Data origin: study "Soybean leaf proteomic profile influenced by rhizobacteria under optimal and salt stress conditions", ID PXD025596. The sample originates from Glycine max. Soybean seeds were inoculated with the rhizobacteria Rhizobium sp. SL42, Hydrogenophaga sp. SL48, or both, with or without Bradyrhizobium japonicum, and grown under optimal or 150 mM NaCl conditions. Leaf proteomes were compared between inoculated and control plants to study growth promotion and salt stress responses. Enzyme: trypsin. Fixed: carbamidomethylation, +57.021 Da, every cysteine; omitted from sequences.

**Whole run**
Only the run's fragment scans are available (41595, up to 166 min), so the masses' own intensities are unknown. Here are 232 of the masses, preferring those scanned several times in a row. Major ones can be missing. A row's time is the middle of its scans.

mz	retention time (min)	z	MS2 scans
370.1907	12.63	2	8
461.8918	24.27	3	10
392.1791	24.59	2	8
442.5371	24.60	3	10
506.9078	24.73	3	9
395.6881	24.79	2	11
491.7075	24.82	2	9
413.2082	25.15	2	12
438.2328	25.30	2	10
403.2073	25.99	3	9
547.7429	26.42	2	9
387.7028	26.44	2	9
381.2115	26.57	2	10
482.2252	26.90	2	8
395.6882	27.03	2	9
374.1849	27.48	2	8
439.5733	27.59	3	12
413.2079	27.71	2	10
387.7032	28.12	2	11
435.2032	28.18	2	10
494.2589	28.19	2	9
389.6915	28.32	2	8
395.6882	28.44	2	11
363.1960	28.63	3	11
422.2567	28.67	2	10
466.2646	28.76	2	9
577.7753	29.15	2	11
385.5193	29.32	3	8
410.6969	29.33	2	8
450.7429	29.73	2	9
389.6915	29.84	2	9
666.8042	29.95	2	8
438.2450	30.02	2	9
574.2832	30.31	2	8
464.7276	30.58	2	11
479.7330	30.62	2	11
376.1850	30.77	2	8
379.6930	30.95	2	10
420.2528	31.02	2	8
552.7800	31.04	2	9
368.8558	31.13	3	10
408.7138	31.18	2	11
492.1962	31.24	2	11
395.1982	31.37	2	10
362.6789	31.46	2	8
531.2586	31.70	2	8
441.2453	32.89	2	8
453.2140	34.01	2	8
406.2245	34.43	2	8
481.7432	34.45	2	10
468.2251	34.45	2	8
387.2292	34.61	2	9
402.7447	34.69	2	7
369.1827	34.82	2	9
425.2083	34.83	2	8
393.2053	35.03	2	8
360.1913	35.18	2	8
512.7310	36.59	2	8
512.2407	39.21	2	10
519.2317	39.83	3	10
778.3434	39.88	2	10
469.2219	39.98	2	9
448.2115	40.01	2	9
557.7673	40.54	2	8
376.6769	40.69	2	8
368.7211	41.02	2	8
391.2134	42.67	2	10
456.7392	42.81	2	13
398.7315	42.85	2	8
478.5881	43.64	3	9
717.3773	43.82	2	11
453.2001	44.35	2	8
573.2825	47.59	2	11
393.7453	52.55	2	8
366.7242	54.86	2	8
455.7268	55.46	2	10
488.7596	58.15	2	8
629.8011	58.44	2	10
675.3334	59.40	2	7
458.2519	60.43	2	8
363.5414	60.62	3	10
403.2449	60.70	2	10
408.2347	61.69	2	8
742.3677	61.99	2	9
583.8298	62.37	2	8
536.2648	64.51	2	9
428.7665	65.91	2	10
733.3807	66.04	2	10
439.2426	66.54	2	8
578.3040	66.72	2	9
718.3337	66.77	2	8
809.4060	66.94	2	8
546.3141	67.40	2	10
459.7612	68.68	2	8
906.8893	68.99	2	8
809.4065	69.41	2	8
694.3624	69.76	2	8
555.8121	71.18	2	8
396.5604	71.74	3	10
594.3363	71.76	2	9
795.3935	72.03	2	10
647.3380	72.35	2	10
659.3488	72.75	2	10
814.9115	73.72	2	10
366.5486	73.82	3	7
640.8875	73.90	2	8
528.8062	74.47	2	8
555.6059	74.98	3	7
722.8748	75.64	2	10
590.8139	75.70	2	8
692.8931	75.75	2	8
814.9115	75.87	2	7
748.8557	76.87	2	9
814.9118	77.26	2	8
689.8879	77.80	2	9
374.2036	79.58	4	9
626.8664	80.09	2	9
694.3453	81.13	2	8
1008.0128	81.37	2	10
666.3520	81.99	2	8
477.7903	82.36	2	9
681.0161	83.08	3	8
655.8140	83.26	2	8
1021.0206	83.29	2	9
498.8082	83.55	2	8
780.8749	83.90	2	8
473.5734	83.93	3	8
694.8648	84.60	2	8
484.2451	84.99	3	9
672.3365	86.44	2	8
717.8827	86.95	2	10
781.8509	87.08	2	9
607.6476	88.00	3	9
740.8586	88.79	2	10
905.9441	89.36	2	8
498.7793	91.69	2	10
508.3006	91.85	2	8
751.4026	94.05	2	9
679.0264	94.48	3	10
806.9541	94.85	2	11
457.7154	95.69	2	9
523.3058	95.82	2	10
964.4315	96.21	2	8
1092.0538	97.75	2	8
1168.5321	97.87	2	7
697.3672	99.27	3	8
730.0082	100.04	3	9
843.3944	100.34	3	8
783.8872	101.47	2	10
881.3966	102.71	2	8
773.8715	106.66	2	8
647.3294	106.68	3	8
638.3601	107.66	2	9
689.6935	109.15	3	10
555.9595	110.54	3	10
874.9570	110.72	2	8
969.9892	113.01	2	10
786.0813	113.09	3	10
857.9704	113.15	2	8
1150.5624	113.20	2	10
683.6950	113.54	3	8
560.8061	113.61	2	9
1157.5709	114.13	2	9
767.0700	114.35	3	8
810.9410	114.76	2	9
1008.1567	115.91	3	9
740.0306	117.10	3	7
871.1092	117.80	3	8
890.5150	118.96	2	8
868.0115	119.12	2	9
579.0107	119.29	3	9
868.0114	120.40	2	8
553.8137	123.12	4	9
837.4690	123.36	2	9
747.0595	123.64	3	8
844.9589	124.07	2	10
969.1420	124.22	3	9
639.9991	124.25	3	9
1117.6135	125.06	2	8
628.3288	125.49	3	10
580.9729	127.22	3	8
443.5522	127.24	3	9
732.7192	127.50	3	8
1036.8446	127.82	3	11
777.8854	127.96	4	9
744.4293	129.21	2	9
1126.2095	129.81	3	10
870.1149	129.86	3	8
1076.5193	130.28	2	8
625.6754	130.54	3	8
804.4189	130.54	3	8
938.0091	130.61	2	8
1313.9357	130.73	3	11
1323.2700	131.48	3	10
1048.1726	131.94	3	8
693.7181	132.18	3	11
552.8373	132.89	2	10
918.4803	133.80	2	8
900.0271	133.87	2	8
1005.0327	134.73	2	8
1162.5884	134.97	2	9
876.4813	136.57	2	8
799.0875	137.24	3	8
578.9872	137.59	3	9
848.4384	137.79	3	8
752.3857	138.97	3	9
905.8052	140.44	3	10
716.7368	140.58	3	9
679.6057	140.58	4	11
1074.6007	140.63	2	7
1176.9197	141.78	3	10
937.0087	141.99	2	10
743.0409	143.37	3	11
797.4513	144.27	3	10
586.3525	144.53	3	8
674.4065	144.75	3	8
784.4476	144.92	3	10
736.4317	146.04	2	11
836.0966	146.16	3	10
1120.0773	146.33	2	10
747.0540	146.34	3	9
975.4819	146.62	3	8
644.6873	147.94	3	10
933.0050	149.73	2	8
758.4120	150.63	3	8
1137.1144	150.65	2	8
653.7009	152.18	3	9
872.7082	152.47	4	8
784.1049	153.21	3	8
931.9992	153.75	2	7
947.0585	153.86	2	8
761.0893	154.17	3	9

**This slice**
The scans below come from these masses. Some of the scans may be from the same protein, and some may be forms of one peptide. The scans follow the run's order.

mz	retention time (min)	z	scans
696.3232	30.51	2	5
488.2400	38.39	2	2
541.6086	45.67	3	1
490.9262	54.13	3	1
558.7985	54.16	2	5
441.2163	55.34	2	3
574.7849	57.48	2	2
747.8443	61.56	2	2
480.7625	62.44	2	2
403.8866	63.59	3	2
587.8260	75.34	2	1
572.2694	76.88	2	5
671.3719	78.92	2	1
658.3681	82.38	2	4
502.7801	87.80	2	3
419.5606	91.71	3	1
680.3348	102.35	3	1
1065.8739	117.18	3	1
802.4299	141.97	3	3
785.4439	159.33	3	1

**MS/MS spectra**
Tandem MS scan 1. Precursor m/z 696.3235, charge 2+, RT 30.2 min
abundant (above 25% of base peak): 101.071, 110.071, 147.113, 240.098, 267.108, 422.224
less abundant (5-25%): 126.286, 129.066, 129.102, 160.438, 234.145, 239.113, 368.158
Peaks accounted for:
ion	m/z
y1 +K	147.113
y2 +S	234.145
y4 +ST	422.224
y1-H2O	129.102
b2-H2O	239.113
b2-NH3	240.098
b3-NH3	368.158
a1	101.071
Peptide: QQQQDNEVSTSK
Est. probability: 90%
Other contenders: none found
Protein: Sec-independent protein translocase protein TATA, chloroplastic (LOC100306385, C6SZ58)

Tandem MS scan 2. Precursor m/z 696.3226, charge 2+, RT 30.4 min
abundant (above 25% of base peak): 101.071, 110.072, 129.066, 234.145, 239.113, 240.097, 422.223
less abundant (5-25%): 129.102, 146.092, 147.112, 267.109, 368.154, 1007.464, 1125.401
The same precursor as scan 1 and at about the same time. The peaks in common include scan 1's y1, y2 and y4.
Peaks accounted for:
ion	m/z
y1 +K	147.112
y2 +S	234.145
y4 +ST	422.223
y9	1007.464
y1-H2O	129.102
b2-H2O	239.113
b2-NH3	240.097
b3-NH3	368.154
a1	101.071
Peptide: QQQQDNEVSTSK
Est. probability: 90%
Other contenders: none found
Protein: Sec-independent protein translocase protein TATA, chloroplastic (LOC100306385, C6SZ58)

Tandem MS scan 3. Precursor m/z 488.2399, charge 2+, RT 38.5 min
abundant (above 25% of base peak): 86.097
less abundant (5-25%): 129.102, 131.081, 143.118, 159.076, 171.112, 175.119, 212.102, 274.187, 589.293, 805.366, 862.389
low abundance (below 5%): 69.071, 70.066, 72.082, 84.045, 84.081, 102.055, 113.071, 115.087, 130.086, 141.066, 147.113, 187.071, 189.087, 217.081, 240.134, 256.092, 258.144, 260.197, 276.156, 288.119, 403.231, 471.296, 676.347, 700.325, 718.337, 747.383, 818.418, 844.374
Peaks accounted for:
ion	m/z
y1 +R	175.119
y2 +V	274.187
y3 +E	403.231
y5 +GE	589.293
y6 +E	718.337
y7 +S	805.366
y8 +G	862.389
b2 +IG	171.112
b3 +S	258.144
y6-H2O	700.325
y8-H2O	844.374
b3-H2O	240.134
a2	143.118
internal EG-CO	159.076
internal EG	187.071
internal SE-CO	189.087
internal SE	217.081
immonium V	72.082
immonium E-H2O	84.045
immonium L/I	86.097
immonium E	102.055
Peptide: IGSEGEEVR
Est. probability: 99%
Other contenders: none found
Protein: Peptidoglycan binding-like domain-containing protein (LOC100808436, K7N4K1)

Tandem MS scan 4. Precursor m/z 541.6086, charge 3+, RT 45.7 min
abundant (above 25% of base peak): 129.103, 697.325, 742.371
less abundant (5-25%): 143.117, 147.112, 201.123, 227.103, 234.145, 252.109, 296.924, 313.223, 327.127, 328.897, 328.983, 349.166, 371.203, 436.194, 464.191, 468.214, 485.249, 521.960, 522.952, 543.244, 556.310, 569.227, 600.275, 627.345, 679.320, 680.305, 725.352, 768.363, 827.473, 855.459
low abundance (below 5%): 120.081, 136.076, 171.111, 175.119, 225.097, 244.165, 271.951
Peaks accounted for:
ion	m/z
y1 +K	147.112
y2 +S	234.145
y3 +H	371.203
y4 +N	485.249
y5 +D	600.275
y6 +P	697.325
y6^2	349.166
y7 +A	768.363
b3 +KAL	313.223
b5 +EN	556.310
b6 +A	627.345
b7 +D	742.371
b8 +L	855.459
y1-H2O	129.103
y4-NH3	468.214
y6-H2O	679.320
y6-NH3	680.305
b7-NH3	725.352
internal HS	225.097
internal NH	252.109
internal PDNH	464.191
Peptide: KALENADLAPDNHSK
Est. probability: 99%
Other contenders: none found
Protein: 3-oxoacyl-[acyl-carrier-protein] synthase I, chloroplastic (LOC548028, Q9M507)

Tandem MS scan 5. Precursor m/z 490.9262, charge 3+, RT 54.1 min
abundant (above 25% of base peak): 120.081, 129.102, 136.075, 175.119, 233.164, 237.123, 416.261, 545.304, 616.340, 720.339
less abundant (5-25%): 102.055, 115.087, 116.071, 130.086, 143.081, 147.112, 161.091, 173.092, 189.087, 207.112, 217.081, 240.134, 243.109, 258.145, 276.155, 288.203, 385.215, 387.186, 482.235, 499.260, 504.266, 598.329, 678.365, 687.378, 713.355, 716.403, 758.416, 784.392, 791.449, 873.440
Peaks accounted for:
ion	m/z
y1 +R	175.119
y2 +L	288.203
y3 +Q	416.261
y4 +E	545.304
y5 +A	616.340
y6 +A	687.378
y7 +A	758.416
y8 +D	873.440
b3 +KQQ	385.215
b4 +N	499.260
b5 +V	598.329
b6 +D	713.355
b7 +A	784.392
b2-NH3	240.134
b2-H2O^2	120.081
b4-NH3	482.235
internal AA-CO	115.087
internal AA	143.081
internal QN	243.109
immonium E	102.055
Peptide: KQQNVDAAAEQLR
Est. probability: 99%
Other contenders: none found
Protein: Peroxisomal short-chain dehydrogenase/reductase family protein (LOC100170726, B0M195)

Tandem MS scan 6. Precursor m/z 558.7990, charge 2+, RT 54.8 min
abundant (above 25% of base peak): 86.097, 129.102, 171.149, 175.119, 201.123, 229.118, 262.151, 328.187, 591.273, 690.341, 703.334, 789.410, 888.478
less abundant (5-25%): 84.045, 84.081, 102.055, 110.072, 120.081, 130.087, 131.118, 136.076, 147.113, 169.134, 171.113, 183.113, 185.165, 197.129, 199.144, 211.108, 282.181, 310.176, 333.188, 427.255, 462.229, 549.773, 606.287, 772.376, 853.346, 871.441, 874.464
Peaks accounted for:
ion	m/z
y1 +R	175.119
y3 +SA	333.188
y4 +E	462.229
y5 +E	591.273
y6 +V	690.341
y7 +V	789.410
y8 +V	888.478
b2 +EV	229.118
b3 +V	328.187
b4 +V	427.255
b8	871.441
b2-H2O	211.108
b3-H2O	310.176
a1	102.055
a2	201.123
internal VV-CO	171.149
internal VV	199.144
immonium E-H2O	84.045
Peptide: EVVVVEESAR
Est. probability: 99%
Other contenders: none found
Protein: Peptidoglycan binding-like domain-containing protein (LOC100808436, K7N4K1)

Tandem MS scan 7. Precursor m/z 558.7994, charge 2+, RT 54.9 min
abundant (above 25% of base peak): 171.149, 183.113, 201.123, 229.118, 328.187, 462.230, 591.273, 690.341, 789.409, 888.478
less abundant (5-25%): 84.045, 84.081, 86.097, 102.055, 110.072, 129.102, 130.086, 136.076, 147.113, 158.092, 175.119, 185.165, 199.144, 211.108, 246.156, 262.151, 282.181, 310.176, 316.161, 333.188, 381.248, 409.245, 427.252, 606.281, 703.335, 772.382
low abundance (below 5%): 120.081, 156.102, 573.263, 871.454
Same precursor as scan 6 and at about the same time. The peaks in common include scan 6's b4, y1, y3, y4, y5, y6, y7 and y8.
Peaks accounted for:
ion	m/z
y1 +R	175.119
y2 +A	246.156
y3 +S	333.188
y4 +E	462.230
y5 +E	591.273
y6 +V	690.341
y7 +V	789.409
y8 +V	888.478
b2 +EV	229.118
b3 +V	328.187
b4 +V	427.252
y1-NH3	158.092
y3-NH3	316.161
y5-H2O	573.263
y7-NH3	772.382
b2-H2O	211.108
b3-H2O	310.176
b4-H2O	409.245
a1	102.055
a2	201.123
internal VV-CO	171.149
internal VV	199.144
immonium E-H2O	84.045
Peptide: EVVVVEESAR
Est. probability: 99%
Other contenders: none found
Protein: Peptidoglycan binding-like domain-containing protein (LOC100808436, K7N4K1)

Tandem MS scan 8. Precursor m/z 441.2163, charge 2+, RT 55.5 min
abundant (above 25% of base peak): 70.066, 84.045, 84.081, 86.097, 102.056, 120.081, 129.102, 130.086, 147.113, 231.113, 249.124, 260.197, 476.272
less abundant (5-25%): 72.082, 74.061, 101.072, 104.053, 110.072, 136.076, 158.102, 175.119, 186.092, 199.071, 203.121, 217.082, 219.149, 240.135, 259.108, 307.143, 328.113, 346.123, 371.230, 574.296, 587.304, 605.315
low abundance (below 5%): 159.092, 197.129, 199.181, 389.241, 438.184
Peaks accounted for:
ion	m/z
y1 +K	147.113
y2 +L	260.197
y3 +E	389.241
y4 +S	476.272
y5 +E	605.315
y1-H2O	129.102
y1-NH3	130.086
y3-H2O	371.230
y5-H2O	587.304
b2-H2O	259.108
a1	102.056
a2	249.124
internal ES-H2O	199.071
internal ES	217.082
internal ESE-H2O	328.113
internal ESE	346.123
immonium E-H2O	84.045
immonium K-NH3	84.081
immonium L/I	86.097
immonium F	120.081
Peptide: EFESELK
Est. probability: 90%
Other contenders: EFESEIK - 5%
These differ only by I and L, which have the same mass.
Protein: Sec-independent protein translocase protein TATA, chloroplastic (LOC100306385, C6SZ58)

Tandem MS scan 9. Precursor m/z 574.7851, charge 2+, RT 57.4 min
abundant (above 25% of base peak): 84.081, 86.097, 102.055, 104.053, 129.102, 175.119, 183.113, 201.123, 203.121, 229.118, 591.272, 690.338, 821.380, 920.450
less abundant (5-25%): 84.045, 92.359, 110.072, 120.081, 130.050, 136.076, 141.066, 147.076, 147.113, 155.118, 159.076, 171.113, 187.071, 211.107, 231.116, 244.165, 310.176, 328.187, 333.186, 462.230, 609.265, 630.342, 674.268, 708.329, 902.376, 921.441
Peaks accounted for:
ion	m/z
y1 +R	175.119
y3 +SA	333.186
y4 +E	462.230
y5 +E	591.272
y6 +V	690.338
y7 +M	821.380
y8 +V	920.450
b2 +EV	229.118
b3 +V	328.187
b2-H2O	211.107
b3-H2O	310.176
a1	102.055
a2	201.123
internal SA-H2O	141.066
internal SA	159.076
internal VM-CO	203.121
internal VM	231.116
immonium E-H2O	84.045
immonium M	104.053
Peptide: EVVMVEESAR
Est. probability: 99%
Other contenders: none found
Protein: a variant or close relative of Peptidoglycan binding-like domain-containing protein (LOC100808436, K7N4K1)

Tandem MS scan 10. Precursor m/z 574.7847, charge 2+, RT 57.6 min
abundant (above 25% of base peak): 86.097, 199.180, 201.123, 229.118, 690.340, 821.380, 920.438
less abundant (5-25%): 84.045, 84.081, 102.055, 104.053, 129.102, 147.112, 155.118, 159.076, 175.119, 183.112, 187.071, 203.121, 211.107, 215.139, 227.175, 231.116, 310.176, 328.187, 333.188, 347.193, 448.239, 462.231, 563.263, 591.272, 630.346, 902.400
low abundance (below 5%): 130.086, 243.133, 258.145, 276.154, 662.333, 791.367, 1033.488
The same precursor as scan 9 and at about the same time. The peaks in common include that scan's b2, b3, y1, y3, y4, y5, y6 and y7.
Peaks accounted for:
ion	m/z
y1 +R	175.119
y3 +SA	333.188
y4 +E	462.231
y5 +E	591.272
y6 +V	690.340
y7 +M	821.380
b2 +EV	229.118
b3 +V	328.187
b2-H2O	211.107
b3-H2O	310.176
a1	102.055
a2	201.123
internal SA	159.076
internal VM-CO	203.121
internal VM	231.116
immonium E-H2O	84.045
immonium M	104.053
Peptide: EVVMVEESAR
Est. probability: 99%
Other contenders: none found
Protein: a variant or close relative of Peptidoglycan binding-like domain-containing protein (LOC100808436, K7N4K1)
Apparently also in the isolation window: ILEEVDTAEK (2+), giving y1 147.112, b2 227.175, y2 276.154, y3 347.193, y4 448.239, y5 563.263, y6 662.333

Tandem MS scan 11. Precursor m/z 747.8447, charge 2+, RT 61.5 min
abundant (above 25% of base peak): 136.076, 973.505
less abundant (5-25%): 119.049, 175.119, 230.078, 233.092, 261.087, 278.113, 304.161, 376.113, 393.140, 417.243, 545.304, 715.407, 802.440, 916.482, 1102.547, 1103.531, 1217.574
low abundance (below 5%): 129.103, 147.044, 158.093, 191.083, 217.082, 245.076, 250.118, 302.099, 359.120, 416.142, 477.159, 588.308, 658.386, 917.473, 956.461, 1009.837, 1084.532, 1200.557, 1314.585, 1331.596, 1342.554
Peaks accounted for:
ion	m/z
y1 +R	175.119
y2 +E	304.161
y3 +L	417.243
y4 +Q	545.304
y5 +I	658.386
y6 +G	715.407
y7 +S	802.440
y8 +N	916.482
y9 +G	973.505
y10 +E	1102.547
y11 +D	1217.574
b2 +YN	278.113
b3 +D	393.140
y1-NH3	158.093
y10-H2O	1084.532
y11-NH3	1200.557
y12-NH3	1314.585
b2-NH3	261.087
b3-NH3	376.113
a2	250.118
internal DE-CO	217.082
internal ND	230.078
internal DE	245.076
internal DEG	302.099
internal NDE	359.120
internal NDEG	416.142
immonium Y	136.076
Peptide: YNDEGNSGIQLER
Est. probability: 99%
Other contenders: none found
Protein: Tubulin beta chain (LOC100819883, I1K7J4)

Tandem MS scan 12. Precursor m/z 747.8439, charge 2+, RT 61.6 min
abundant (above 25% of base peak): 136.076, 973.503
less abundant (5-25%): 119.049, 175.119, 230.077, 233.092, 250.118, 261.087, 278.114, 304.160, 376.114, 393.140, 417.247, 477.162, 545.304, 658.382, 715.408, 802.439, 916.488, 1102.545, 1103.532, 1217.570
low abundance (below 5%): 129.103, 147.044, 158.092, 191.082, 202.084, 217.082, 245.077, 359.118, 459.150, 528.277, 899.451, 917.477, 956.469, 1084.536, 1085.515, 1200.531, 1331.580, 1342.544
Same precursor as scan 11 and at about the same time. The peaks in common include that scan's y4, y5, y6, y7, y8, y9, y10 and y11.
Peaks accounted for:
ion	m/z
y1 +R	175.119
y2 +E	304.160
y3 +L	417.247
y4 +Q	545.304
y5 +I	658.382
y6 +G	715.408
y7 +S	802.439
y8 +N	916.488
y9 +G	973.503
y10 +E	1102.545
y11 +D	1217.570
b2 +YN	278.114
b3 +D	393.140
y1-NH3	158.092
y4-NH3	528.277
y8-NH3	899.451
y9-NH3	956.469
y10-H2O	1084.536
y10-NH3	1085.515
b2-NH3	261.087
b3-NH3	376.114
a2	250.118
internal DE-CO	217.082
internal ND	230.077
internal DE	245.077
internal NDE	359.118
immonium Y	136.076
Peptide: YNDEGNSGIQLER
Est. probability: 99%
Other contenders: none found
Protein: Tubulin beta chain (LOC100819883, I1K7J4)

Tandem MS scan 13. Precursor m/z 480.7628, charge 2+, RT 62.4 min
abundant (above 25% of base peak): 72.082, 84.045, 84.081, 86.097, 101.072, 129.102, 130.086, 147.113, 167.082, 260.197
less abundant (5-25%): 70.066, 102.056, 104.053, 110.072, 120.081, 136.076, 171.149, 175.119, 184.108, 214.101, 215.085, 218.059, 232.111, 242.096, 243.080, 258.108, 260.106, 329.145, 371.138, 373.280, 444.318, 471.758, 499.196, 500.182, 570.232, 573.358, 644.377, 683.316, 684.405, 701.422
Peaks accounted for:
ion	m/z
y1 +K	147.113
y2 +L	260.197
y3 +L	373.280
y4 +A	444.318
y5 +E	573.358
y6 +Q	701.422
b2 +QM	260.106
y1-H2O	129.102
y1-NH3	130.086
b2-H2O	242.096
b2-NH3	243.080
b3-NH3	371.138
b4-H2O	499.196
b4-NH3	500.182
b5-H2O	570.232
b6-H2O	683.316
a1	101.072
a2	232.111
prec-H2O^2	471.758
internal QE	258.108
internal QEA	329.145
immonium E-H2O	84.045
immonium K-NH3	84.081
immonium L/I	86.097
immonium E	102.056
immonium M	104.053
Peptide: QMQEALLK
Est. probability: 99%
Other contenders: none found
Protein: Peptidoglycan binding-like domain-containing protein (LOC100808436, K7N4K1)

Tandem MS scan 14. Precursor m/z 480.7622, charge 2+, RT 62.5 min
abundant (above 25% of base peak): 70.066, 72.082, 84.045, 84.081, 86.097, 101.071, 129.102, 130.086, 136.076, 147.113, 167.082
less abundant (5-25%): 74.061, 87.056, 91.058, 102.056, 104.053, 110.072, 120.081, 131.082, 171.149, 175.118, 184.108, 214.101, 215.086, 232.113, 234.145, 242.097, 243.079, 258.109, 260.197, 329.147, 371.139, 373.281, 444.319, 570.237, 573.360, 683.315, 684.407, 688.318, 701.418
Same precursor as scan 13 and at about the same time. Recurring here: scan 13's y1, y2, y3, y4, y5 and y6.
Peaks accounted for:
ion	m/z
y1 +K	147.113
y2 +L	260.197
y3 +L	373.281
y4 +A	444.319
y5 +E	573.360
y6 +Q	701.418
y1-H2O	129.102
y1-NH3	130.086
b2-H2O	242.097
b2-NH3	243.079
b3-NH3	371.139
b5-H2O	570.237
b6-H2O	683.315
a1	101.071
a2	232.113
internal QE	258.109
internal QEA	329.147
immonium E-H2O	84.045
immonium K-NH3	84.081
immonium L/I	86.097
immonium E	102.056
immonium M	104.053
Peptide: QMQEALLK
Est. probability: 99%
Other contenders: none found
Protein: Peptidoglycan binding-like domain-containing protein (LOC100808436, K7N4K1)

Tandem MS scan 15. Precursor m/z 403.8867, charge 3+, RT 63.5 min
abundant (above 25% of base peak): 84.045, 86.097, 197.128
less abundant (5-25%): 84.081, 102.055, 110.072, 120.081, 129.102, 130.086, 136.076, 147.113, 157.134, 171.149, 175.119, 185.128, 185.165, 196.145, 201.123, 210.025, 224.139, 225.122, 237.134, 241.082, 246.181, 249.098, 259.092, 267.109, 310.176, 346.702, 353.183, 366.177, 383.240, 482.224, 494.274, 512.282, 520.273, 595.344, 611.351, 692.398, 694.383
Peaks accounted for:
ion	m/z
y1 +K	147.113
y2 +V	246.181
y3 +H	383.240
y4 +E	512.282
y5 +V	611.351
y1-H2O	129.102
y1-NH3	130.086
y4-H2O	494.274
b2-H2O	224.139
b2-NH3	225.122
b3-H2O	353.183
b4-H2O	482.224
internal HV	237.134
internal EE-H2O	241.082
internal EH-H2O	249.098
internal EE	259.092
internal EH	267.109
internal VEH	366.177
immonium E-H2O	84.045
immonium K-NH3	84.081
immonium L/I	86.097
immonium E	102.055
immonium H	110.072
Peptide: QLEEVVEHVK
Est. probability: 99%
Other contenders: none found
Protein: Peptidoglycan binding-like domain-containing protein (LOC100808436, K7N4K1)

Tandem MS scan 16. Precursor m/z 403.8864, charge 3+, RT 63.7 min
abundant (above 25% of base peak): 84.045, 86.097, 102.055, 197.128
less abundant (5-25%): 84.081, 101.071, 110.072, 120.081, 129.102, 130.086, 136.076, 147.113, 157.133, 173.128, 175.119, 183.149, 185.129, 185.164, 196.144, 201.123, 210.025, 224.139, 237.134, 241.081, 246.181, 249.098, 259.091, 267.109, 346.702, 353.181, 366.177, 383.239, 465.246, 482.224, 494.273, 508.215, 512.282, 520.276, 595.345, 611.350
Same precursor as scan 15 and at about the same time. Recurring here: that scan's y1, y2, y3, y4 and y5.
Peaks accounted for:
ion	m/z
y1 +K	147.113
y2 +V	246.181
y3 +H	383.239
y4 +E	512.282
y5 +V	611.350
y1-H2O	129.102
y1-NH3	130.086
y4-H2O	494.273
b2-H2O	224.139
b3-H2O	353.181
b4-H2O	482.224
a1	101.071
internal HV	237.134
internal EE-H2O	241.081
internal EH-H2O	249.098
internal EE	259.091
internal EH	267.109
internal VEH	366.177
internal VVEH	465.246
immonium E-H2O	84.045
immonium K-NH3	84.081
immonium L/I	86.097
immonium E	102.055
immonium H	110.072
Peptide: QLEEVVEHVK
Est. probability: 99%
Other contenders: none found
Protein: Peptidoglycan binding-like domain-containing protein (LOC100808436, K7N4K1)

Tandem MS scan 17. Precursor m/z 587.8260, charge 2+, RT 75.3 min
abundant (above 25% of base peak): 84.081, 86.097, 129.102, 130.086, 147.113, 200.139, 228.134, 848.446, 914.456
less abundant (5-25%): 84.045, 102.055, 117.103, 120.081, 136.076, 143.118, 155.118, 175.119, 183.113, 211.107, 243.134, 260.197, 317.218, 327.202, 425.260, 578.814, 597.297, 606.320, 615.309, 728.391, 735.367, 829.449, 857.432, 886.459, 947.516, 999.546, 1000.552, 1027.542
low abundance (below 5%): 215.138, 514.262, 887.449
Peaks accounted for:
ion	m/z
y1 +R	175.119
y6	606.320
y7 +E	735.367
y8 +L	848.446
y9 +V	947.516
b2 +NL	228.134
b3 +V	327.202
b9	887.449
b2-NH3	211.107
a2	200.139
prec-H2O^2	578.814
internal LE-CO	215.138
internal LE	243.134
immonium E-H2O	84.045
immonium L/I	86.097
immonium E	102.055
Peptide: NLVLESGSSLR
Est. probability: 95%
Other contenders: none found
Protein: Peptidoglycan binding-like domain-containing protein (LOC100808436, K7N4K1)
Apparently also in the isolation window: RDELTLEGIK (2+), giving y1 147.113, y2 260.197, y3 317.218, b4 514.262, b5 615.309, b6 728.391, b7 857.432, b8 914.456, b9 1027.542

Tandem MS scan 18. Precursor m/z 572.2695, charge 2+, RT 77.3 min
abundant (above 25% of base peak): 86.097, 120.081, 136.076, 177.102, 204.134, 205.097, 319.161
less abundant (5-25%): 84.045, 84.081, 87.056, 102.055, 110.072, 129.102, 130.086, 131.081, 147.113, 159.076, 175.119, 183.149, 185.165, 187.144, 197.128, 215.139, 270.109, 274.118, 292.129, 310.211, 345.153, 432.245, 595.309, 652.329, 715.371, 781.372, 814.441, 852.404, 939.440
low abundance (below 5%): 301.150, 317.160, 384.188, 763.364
Peaks accounted for:
ion	m/z
y1 +K	147.113
y2 +G	204.134
y3 +D	319.161
y4 +I	432.245
y5 +Y	595.309
y6 +G	652.329
y7 +E	781.372
y8 +A	852.404
y9 +S	939.440
b2 +GF	205.097
b3 +S	292.129
y1-H2O	129.102
y1-NH3	130.086
y3-H2O	301.150
y7-H2O	763.364
b3-H2O	274.118
b4-H2O	345.153
a2	177.102
internal SA-CO	131.081
internal SA	159.076
immonium E-H2O	84.045
immonium K-NH3	84.081
immonium L/I	86.097
immonium E	102.055
immonium F	120.081
immonium Y	136.076
Peptide: GFSAEGYIDGK
Est. probability: 99%
Other contenders: none found
Protein: 3-oxoacyl-[acyl-carrier-protein] synthase I, chloroplastic (LOC548028, Q9M507)

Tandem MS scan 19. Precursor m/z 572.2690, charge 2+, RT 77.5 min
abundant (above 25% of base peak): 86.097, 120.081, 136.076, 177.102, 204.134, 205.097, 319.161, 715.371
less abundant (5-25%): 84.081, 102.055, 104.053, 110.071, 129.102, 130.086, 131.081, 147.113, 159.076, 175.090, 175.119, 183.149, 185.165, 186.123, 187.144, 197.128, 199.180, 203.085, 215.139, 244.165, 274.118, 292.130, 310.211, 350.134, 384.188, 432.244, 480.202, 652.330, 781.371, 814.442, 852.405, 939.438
The same precursor as scan 18 and at about the same time. Recurring here: scan 18's y1, y2, y3, y4, y6, y7, y8 and y9.
Peaks accounted for:
ion	m/z
y1 +K	147.113
y2 +G	204.134
y3 +D	319.161
y4 +I	432.244
y6 +GY	652.330
y7 +E	781.371
y8 +A	852.405
y9 +S	939.438
b2 +GF	205.097
b3 +S	292.130
y1-H2O	129.102
y1-NH3	130.086
y2-H2O	186.123
b3-H2O	274.118
a2	177.102
internal SA-CO	131.081
internal SA	159.076
internal EGY	350.134
immonium K-NH3	84.081
immonium L/I	86.097
immonium E	102.055
immonium F	120.081
immonium Y	136.076
Peptide: GFSAEGYIDGK
Est. probability: 99%
Other contenders: none found
Protein: 3-oxoacyl-[acyl-carrier-protein] synthase I, chloroplastic (LOC548028, Q9M507)

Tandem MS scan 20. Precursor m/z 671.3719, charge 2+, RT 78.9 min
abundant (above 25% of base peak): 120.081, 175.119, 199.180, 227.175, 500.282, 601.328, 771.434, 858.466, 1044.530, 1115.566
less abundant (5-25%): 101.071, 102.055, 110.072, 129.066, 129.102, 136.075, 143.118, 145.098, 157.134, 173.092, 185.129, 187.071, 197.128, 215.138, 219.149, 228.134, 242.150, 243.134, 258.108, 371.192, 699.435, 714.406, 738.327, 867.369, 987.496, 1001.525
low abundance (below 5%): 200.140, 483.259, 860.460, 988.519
Peaks accounted for:
ion	m/z
y1 +R	175.119
y4 +PID	500.282
y5 +T	601.328
y6 +I	714.406
y7 +G	771.434
y8 +S	858.466
y10 +GE	1044.530
y11 +A	1115.566
b2 +LL	227.175
y4-NH3	483.259
a2	199.180
internal AG-CO	101.071
internal AG	129.066
internal LA-CO	157.134
internal LA	185.129
internal GE	187.071
internal IT-H2O	197.128
internal IT	215.138
internal LAG	242.150
internal AGE	258.108
internal LAGE	371.192
immonium E	102.055
Peptide: LLAGESGITPIDR
Est. probability: 99%
Other contenders: none found
Protein: 3-oxoacyl-[acyl-carrier-protein] synthase I, chloroplastic (LOC548028, Q9M507)

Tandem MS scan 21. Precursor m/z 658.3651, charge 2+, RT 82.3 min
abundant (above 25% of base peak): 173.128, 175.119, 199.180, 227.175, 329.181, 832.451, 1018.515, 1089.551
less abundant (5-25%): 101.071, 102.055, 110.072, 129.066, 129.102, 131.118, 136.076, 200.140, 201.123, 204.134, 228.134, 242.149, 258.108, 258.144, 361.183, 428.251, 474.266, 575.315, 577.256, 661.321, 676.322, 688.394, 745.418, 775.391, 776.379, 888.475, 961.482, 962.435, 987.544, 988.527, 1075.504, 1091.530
Peaks accounted for:
ion	m/z
y1 +R	175.119
y4 +AID	474.266
y5 +T	575.315
y6 +I	688.394
y7 +G	745.418
y8 +S	832.451
y10 +GE	1018.515
y11 +A	1089.551
b2 +LL	227.175
a2	199.180
internal AG-CO	101.071
internal AG	129.066
internal LAG	242.149
internal AGE	258.108
internal SGI	258.144
immonium E	102.055
Peptide: LLAGESGITAIDR
Est. probability: 99%
Other contenders: none found
Protein: a variant or close relative of 3-oxoacyl-[acyl-carrier-protein] synthase I, chloroplastic (LOC548028, Q9M507)

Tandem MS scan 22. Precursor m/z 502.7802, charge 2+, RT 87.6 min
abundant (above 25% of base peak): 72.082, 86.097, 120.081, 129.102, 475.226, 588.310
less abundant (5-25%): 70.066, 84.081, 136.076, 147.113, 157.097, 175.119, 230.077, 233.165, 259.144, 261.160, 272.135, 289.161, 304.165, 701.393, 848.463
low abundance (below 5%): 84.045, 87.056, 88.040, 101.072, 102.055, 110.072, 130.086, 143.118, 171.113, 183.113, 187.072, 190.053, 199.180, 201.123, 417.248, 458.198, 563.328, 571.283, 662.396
Peaks accounted for:
ion	m/z
y1 +R	175.119
y2 +N	289.161
y4 +GE	475.226
y5 +L	588.310
y6 +L	701.393
y7 +F	848.463
b2 +GV	157.097
b3 +F	304.165
b4 +L	417.248
y2-NH3	272.135
y4-NH3	458.198
y5-NH3	571.283
a2	129.102
internal LG-CO	143.118
internal LG	171.113
internal GE	187.072
internal FL-CO	233.165
internal FL	261.160
immonium V	72.082
immonium E-H2O	84.045
immonium L/I	86.097
immonium N	87.056
immonium E	102.055
immonium F	120.081
Peptide: GVFLLGENR
Est. probability: 99%
Other contenders: none found
Protein: Peptidoglycan binding-like domain-containing protein (LOC100808436, K7N4K1)

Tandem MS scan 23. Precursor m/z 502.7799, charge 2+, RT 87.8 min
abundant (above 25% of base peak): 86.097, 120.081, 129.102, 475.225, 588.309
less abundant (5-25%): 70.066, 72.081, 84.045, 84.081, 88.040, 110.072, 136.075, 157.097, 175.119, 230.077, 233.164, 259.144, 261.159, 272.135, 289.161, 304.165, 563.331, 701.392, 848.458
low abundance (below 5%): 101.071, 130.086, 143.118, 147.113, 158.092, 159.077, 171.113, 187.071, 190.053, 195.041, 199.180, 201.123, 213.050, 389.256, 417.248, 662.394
The same precursor as scan 22 and at about the same time. Recurring here: scan 22's b3, b4, y1, y2, y4, y5, y6 and y7.
Peaks accounted for:
ion	m/z
y1 +R	175.119
y2 +N	289.161
y4 +GE	475.225
y5 +L	588.309
y6 +L	701.392
y7 +F	848.458
b2 +GV	157.097
b3 +F	304.165
b4 +L	417.248
y1-NH3	158.092
y2-NH3	272.135
a2	129.102
a4	389.256
internal LG-CO	143.118
internal GE-CO	159.077
internal LG	171.113
internal GE	187.071
internal FL-CO	233.164
internal FL	261.159
immonium V	72.081
immonium E-H2O	84.045
immonium L/I	86.097
immonium F	120.081
Peptide: GVFLLGENR
Est. probability: 99%
Other contenders: none found
Protein: Peptidoglycan binding-like domain-containing protein (LOC100808436, K7N4K1)

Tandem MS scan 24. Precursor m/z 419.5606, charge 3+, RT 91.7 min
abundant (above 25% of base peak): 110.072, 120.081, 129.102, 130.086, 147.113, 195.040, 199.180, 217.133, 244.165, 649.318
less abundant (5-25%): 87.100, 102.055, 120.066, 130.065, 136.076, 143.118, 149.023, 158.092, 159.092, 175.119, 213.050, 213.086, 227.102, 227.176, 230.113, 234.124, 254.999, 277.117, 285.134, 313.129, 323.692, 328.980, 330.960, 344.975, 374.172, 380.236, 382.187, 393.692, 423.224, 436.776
Peaks accounted for:
ion	m/z
y1 +K	147.113
y3 +FE	423.224
y5 +PE	649.318
y6^2 +H	393.692
b2 +LL	227.176
y1-H2O	129.102
y1-NH3	130.086
a2	199.180
internal PE	227.102
internal EF	277.117
internal FH	285.134
internal PEF	374.172
internal PFH	382.187
immonium E	102.055
immonium H	110.072
immonium F	120.081
Peptide: LLPFHPEFEK
Est. probability: 99%
Other contenders: none found
Protein: Protein DCL, chloroplastic (LOC100306718, C6T0K2)

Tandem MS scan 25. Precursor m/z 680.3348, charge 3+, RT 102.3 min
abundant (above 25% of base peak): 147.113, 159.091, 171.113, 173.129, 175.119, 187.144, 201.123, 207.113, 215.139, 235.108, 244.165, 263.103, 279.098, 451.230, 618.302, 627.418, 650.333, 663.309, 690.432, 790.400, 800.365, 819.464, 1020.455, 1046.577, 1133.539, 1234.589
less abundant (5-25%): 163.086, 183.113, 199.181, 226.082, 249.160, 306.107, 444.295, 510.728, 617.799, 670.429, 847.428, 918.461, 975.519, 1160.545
Peaks accounted for:
ion	m/z
y1 +R	175.119
y3 +FE	451.230
y5 +PD	663.309
y6 +H	800.365
y8 +GY	1020.455
y8^2	510.728
y9 +I	1133.539
y10 +T	1234.589
y10^2	617.799
b2 +IG	171.113
y10^2 iso1	618.302
Peptide: IGSGVDYITIGYHPDFER
Est. probability: 90%
Other contenders: none found
Protein: Protein DCL, chloroplastic (LOC100306718, C6T0K2)

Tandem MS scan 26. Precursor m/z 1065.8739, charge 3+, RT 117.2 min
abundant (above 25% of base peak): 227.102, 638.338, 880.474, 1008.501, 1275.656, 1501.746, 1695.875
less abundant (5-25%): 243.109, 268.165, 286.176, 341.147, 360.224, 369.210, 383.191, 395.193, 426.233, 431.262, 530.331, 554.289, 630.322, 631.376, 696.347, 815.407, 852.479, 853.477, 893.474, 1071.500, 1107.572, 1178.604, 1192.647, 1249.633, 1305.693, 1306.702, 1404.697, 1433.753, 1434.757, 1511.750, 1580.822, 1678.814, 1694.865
Peaks accounted for:
ion	m/z
y3 +NVK	360.224
y4 +A	431.262
y5 +V	530.331
y6 +T	631.376
y8 +FD	893.474
y9 +D	1008.501
y10 +V	1107.572
y10^2	554.289
y11 +A	1178.604
y12 +P	1275.656
y12^2	638.338
y13 +E	1404.697
y14 +P	1501.746
b3 +AIT	286.176
b6 +TGW	630.322
b8 +LH	880.474
b12	1305.693
b13 +Q	1433.753
b14 +F	1580.822
b15 +N	1694.865
b3-H2O	268.165
b4-H2O	369.210
b5-H2O	426.233
internal PE	227.102
internal NQ	243.109
internal NPE	341.147
internal PAVD	383.191
internal PEPA	395.193
b12 iso1	1306.702
b13 iso1	1434.757
b15 iso1	1695.875
Peptide: AITTGWLHPTINQFNPEPAVDFDTVANVK
Est. probability: 99%
Other contenders: none found
Protein: 3-oxoacyl-[acyl-carrier-protein] synthase I, chloroplastic (LOC548028, Q9M507)

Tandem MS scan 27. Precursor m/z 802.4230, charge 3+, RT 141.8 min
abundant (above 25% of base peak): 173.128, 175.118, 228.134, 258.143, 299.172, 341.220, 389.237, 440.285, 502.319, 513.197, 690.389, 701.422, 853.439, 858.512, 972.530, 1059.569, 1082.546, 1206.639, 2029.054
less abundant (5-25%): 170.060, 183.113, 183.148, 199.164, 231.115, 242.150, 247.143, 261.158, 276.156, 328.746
Peaks accounted for:
ion	m/z
y2 +EK	276.156
y3 +I	389.237
y4 +L	502.319
y6 +QA	701.422
y9 +DGV	972.530
y10 +S	1059.569
y11 +F	1206.639
b3 +AGV	228.134
b4 +L	341.220
b5 +V	440.285
y2-H2O	258.143
b13-H2O	1082.546
internal VF	247.143
internal VQA	299.172
Peptide: AGVLVGSGMGGLTVFSDGVQALIEK
Est. probability: 90%
Other contenders: none found
Protein: 3-oxoacyl-[acyl-carrier-protein] synthase I, chloroplastic (LOC548028, Q9M507)

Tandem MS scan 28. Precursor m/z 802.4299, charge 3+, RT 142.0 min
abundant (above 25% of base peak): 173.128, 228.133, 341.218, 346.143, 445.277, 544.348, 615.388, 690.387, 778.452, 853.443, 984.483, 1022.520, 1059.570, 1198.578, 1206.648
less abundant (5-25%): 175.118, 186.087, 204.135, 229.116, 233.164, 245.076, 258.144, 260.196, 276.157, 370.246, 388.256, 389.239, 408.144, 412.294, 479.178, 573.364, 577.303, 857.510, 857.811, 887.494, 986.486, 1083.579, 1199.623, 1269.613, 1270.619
Same precursor as scan 27 and at about the same time. The peaks in common include scan 27's b3, b4, y2, y3, y10 and y11.
Peaks accounted for:
ion	m/z
y2 +EK	276.157
y3 +I	389.239
y5 +AL	573.364
y8 +GVQ	857.510
y10 +SD	1059.570
y11 +F	1206.648
b3 +AGV	228.133
b4 +L	341.218
b14	1199.623
y2-H2O	258.144
Peptide: AGVLVGSGMGGLTVFSDGVQALIEK
Est. probability: 90%
Other contenders: none found
Protein: 3-oxoacyl-[acyl-carrier-protein] synthase I, chloroplastic (LOC548028, Q9M507)

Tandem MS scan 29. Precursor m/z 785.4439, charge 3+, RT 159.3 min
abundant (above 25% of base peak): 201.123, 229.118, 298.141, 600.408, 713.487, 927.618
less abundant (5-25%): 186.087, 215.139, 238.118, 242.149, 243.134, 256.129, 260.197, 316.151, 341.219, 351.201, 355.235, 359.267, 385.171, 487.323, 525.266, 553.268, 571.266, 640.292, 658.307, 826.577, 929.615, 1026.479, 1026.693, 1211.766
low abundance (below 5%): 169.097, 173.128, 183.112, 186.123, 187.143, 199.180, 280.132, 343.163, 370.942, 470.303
Peaks accounted for:
ion	m/z
y2 +LK	260.197
y3 +V	359.267
y4 +Q	487.323
y5 +L	600.408
y6 +L	713.487
y7 +L	826.577
y8 +T	927.618
y9 +V	1026.693
y11 +AN	1211.766
b2 +DL	229.118
b3 +S	316.151
b6 +SPA	571.266
b7 +S	658.307
b3-H2O	298.141
b4-H2O	385.171
b7-H2O	640.292
b11-H2O	1026.479
a2	201.123
internal PA	169.097
internal AN	186.087
internal TL-CO	187.143
internal TL	215.139
internal SPA-H2O	238.118
internal LQ	242.149
internal SPA	256.129
internal LQV	341.219
internal SSPA	343.163
internal LLQ	355.235
Peptide: DLSSPASISDAVANVTLLLQVLK
Est. probability: 99%
Other contenders: none found
Protein: Peptidoglycan binding-like domain-containing protein (LOC100808436, K7N4K1)

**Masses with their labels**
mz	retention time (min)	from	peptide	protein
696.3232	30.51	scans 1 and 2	QQQQDNEVSTSK	Sec-independent protein translocase protein TATA, chloroplastic (C6SZ58)
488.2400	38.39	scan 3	IGSEGEEVR	Peptidoglycan binding-like domain-containing protein (K7N4K1)
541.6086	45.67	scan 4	KALENADLAPDNHSK	3-oxoacyl-[acyl-carrier-protein] synthase I, chloroplastic (Q9M507)
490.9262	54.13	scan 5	KQQNVDAAAEQLR	Peroxisomal short-chain dehydrogenase/reductase family protein (B0M195)
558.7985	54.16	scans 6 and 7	EVVVVEESAR	Peptidoglycan binding-like domain-containing protein (K7N4K1)
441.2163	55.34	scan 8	EFESELK	Sec-independent protein translocase protein TATA, chloroplastic (C6SZ58)
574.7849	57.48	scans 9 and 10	EVVMVEESAR	a variant or close relative of Peptidoglycan binding-like domain-containing protein (K7N4K1)
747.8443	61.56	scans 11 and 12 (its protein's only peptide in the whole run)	YNDEGNSGIQLER	Tubulin beta chain (I1K7J4) (rests on one peptide)
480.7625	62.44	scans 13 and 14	QMQEALLK	Peptidoglycan binding-like domain-containing protein (K7N4K1)
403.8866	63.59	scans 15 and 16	QLEEVVEHVK	Peptidoglycan binding-like domain-containing protein (K7N4K1)
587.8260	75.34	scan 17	NLVLESGSSLR	Peptidoglycan binding-like domain-containing protein (K7N4K1)
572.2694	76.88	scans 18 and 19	GFSAEGYIDGK	3-oxoacyl-[acyl-carrier-protein] synthase I, chloroplastic (Q9M507)
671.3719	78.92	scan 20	LLAGESGITPIDR	3-oxoacyl-[acyl-carrier-protein] synthase I, chloroplastic (Q9M507)
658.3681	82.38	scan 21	LLAGESGITAIDR	a variant or close relative of 3-oxoacyl-[acyl-carrier-protein] synthase I, chloroplastic (Q9M507)
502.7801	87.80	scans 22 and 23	GVFLLGENR	Peptidoglycan binding-like domain-containing protein (K7N4K1)
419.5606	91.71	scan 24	LLPFHPEFEK	Protein DCL, chloroplastic (C6T0K2)
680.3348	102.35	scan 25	IGSGVDYITIGYHPDFER	Protein DCL, chloroplastic (C6T0K2)
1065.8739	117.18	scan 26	AITTGWLHPTINQFNPEPAVDFDTVANVK	3-oxoacyl-[acyl-carrier-protein] synthase I, chloroplastic (Q9M507)
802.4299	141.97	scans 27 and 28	AGVLVGSGMGGLTVFSDGVQALIEK	3-oxoacyl-[acyl-carrier-protein] synthase I, chloroplastic (Q9M507)
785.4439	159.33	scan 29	DLSSPASISDAVANVTLLLQVLK	Peptidoglycan binding-like domain-containing protein (K7N4K1)

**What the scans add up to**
- Scans 1, 2 and 8: 2 peptides of Sec-independent protein translocase protein TATA, chloroplastic (LOC100306385, C6SZ58). These scans cover residues 101-107 and 128-139 of its 142 residues.
- Scans 3, 6, 7, 9, 10, 13, 14, 15, 16, 17, 22, 23 and 29: 8 peptides of Peptidoglycan binding-like domain-containing protein (LOC100808436, K7N4K1) or of its close relatives.
- Scans 4, 18, 19, 20, 21, 26, 27 and 28: 6 peptides of 3-oxoacyl-[acyl-carrier-protein] synthase I, chloroplastic (LOC548028, Q9M507) or of its close relatives.
- Scans 24 and 25: 2 peptides of Protein DCL, chloroplastic (LOC100306718, C6T0K2). These scans cover residues 135-144 and 146-163 of its 212 residues.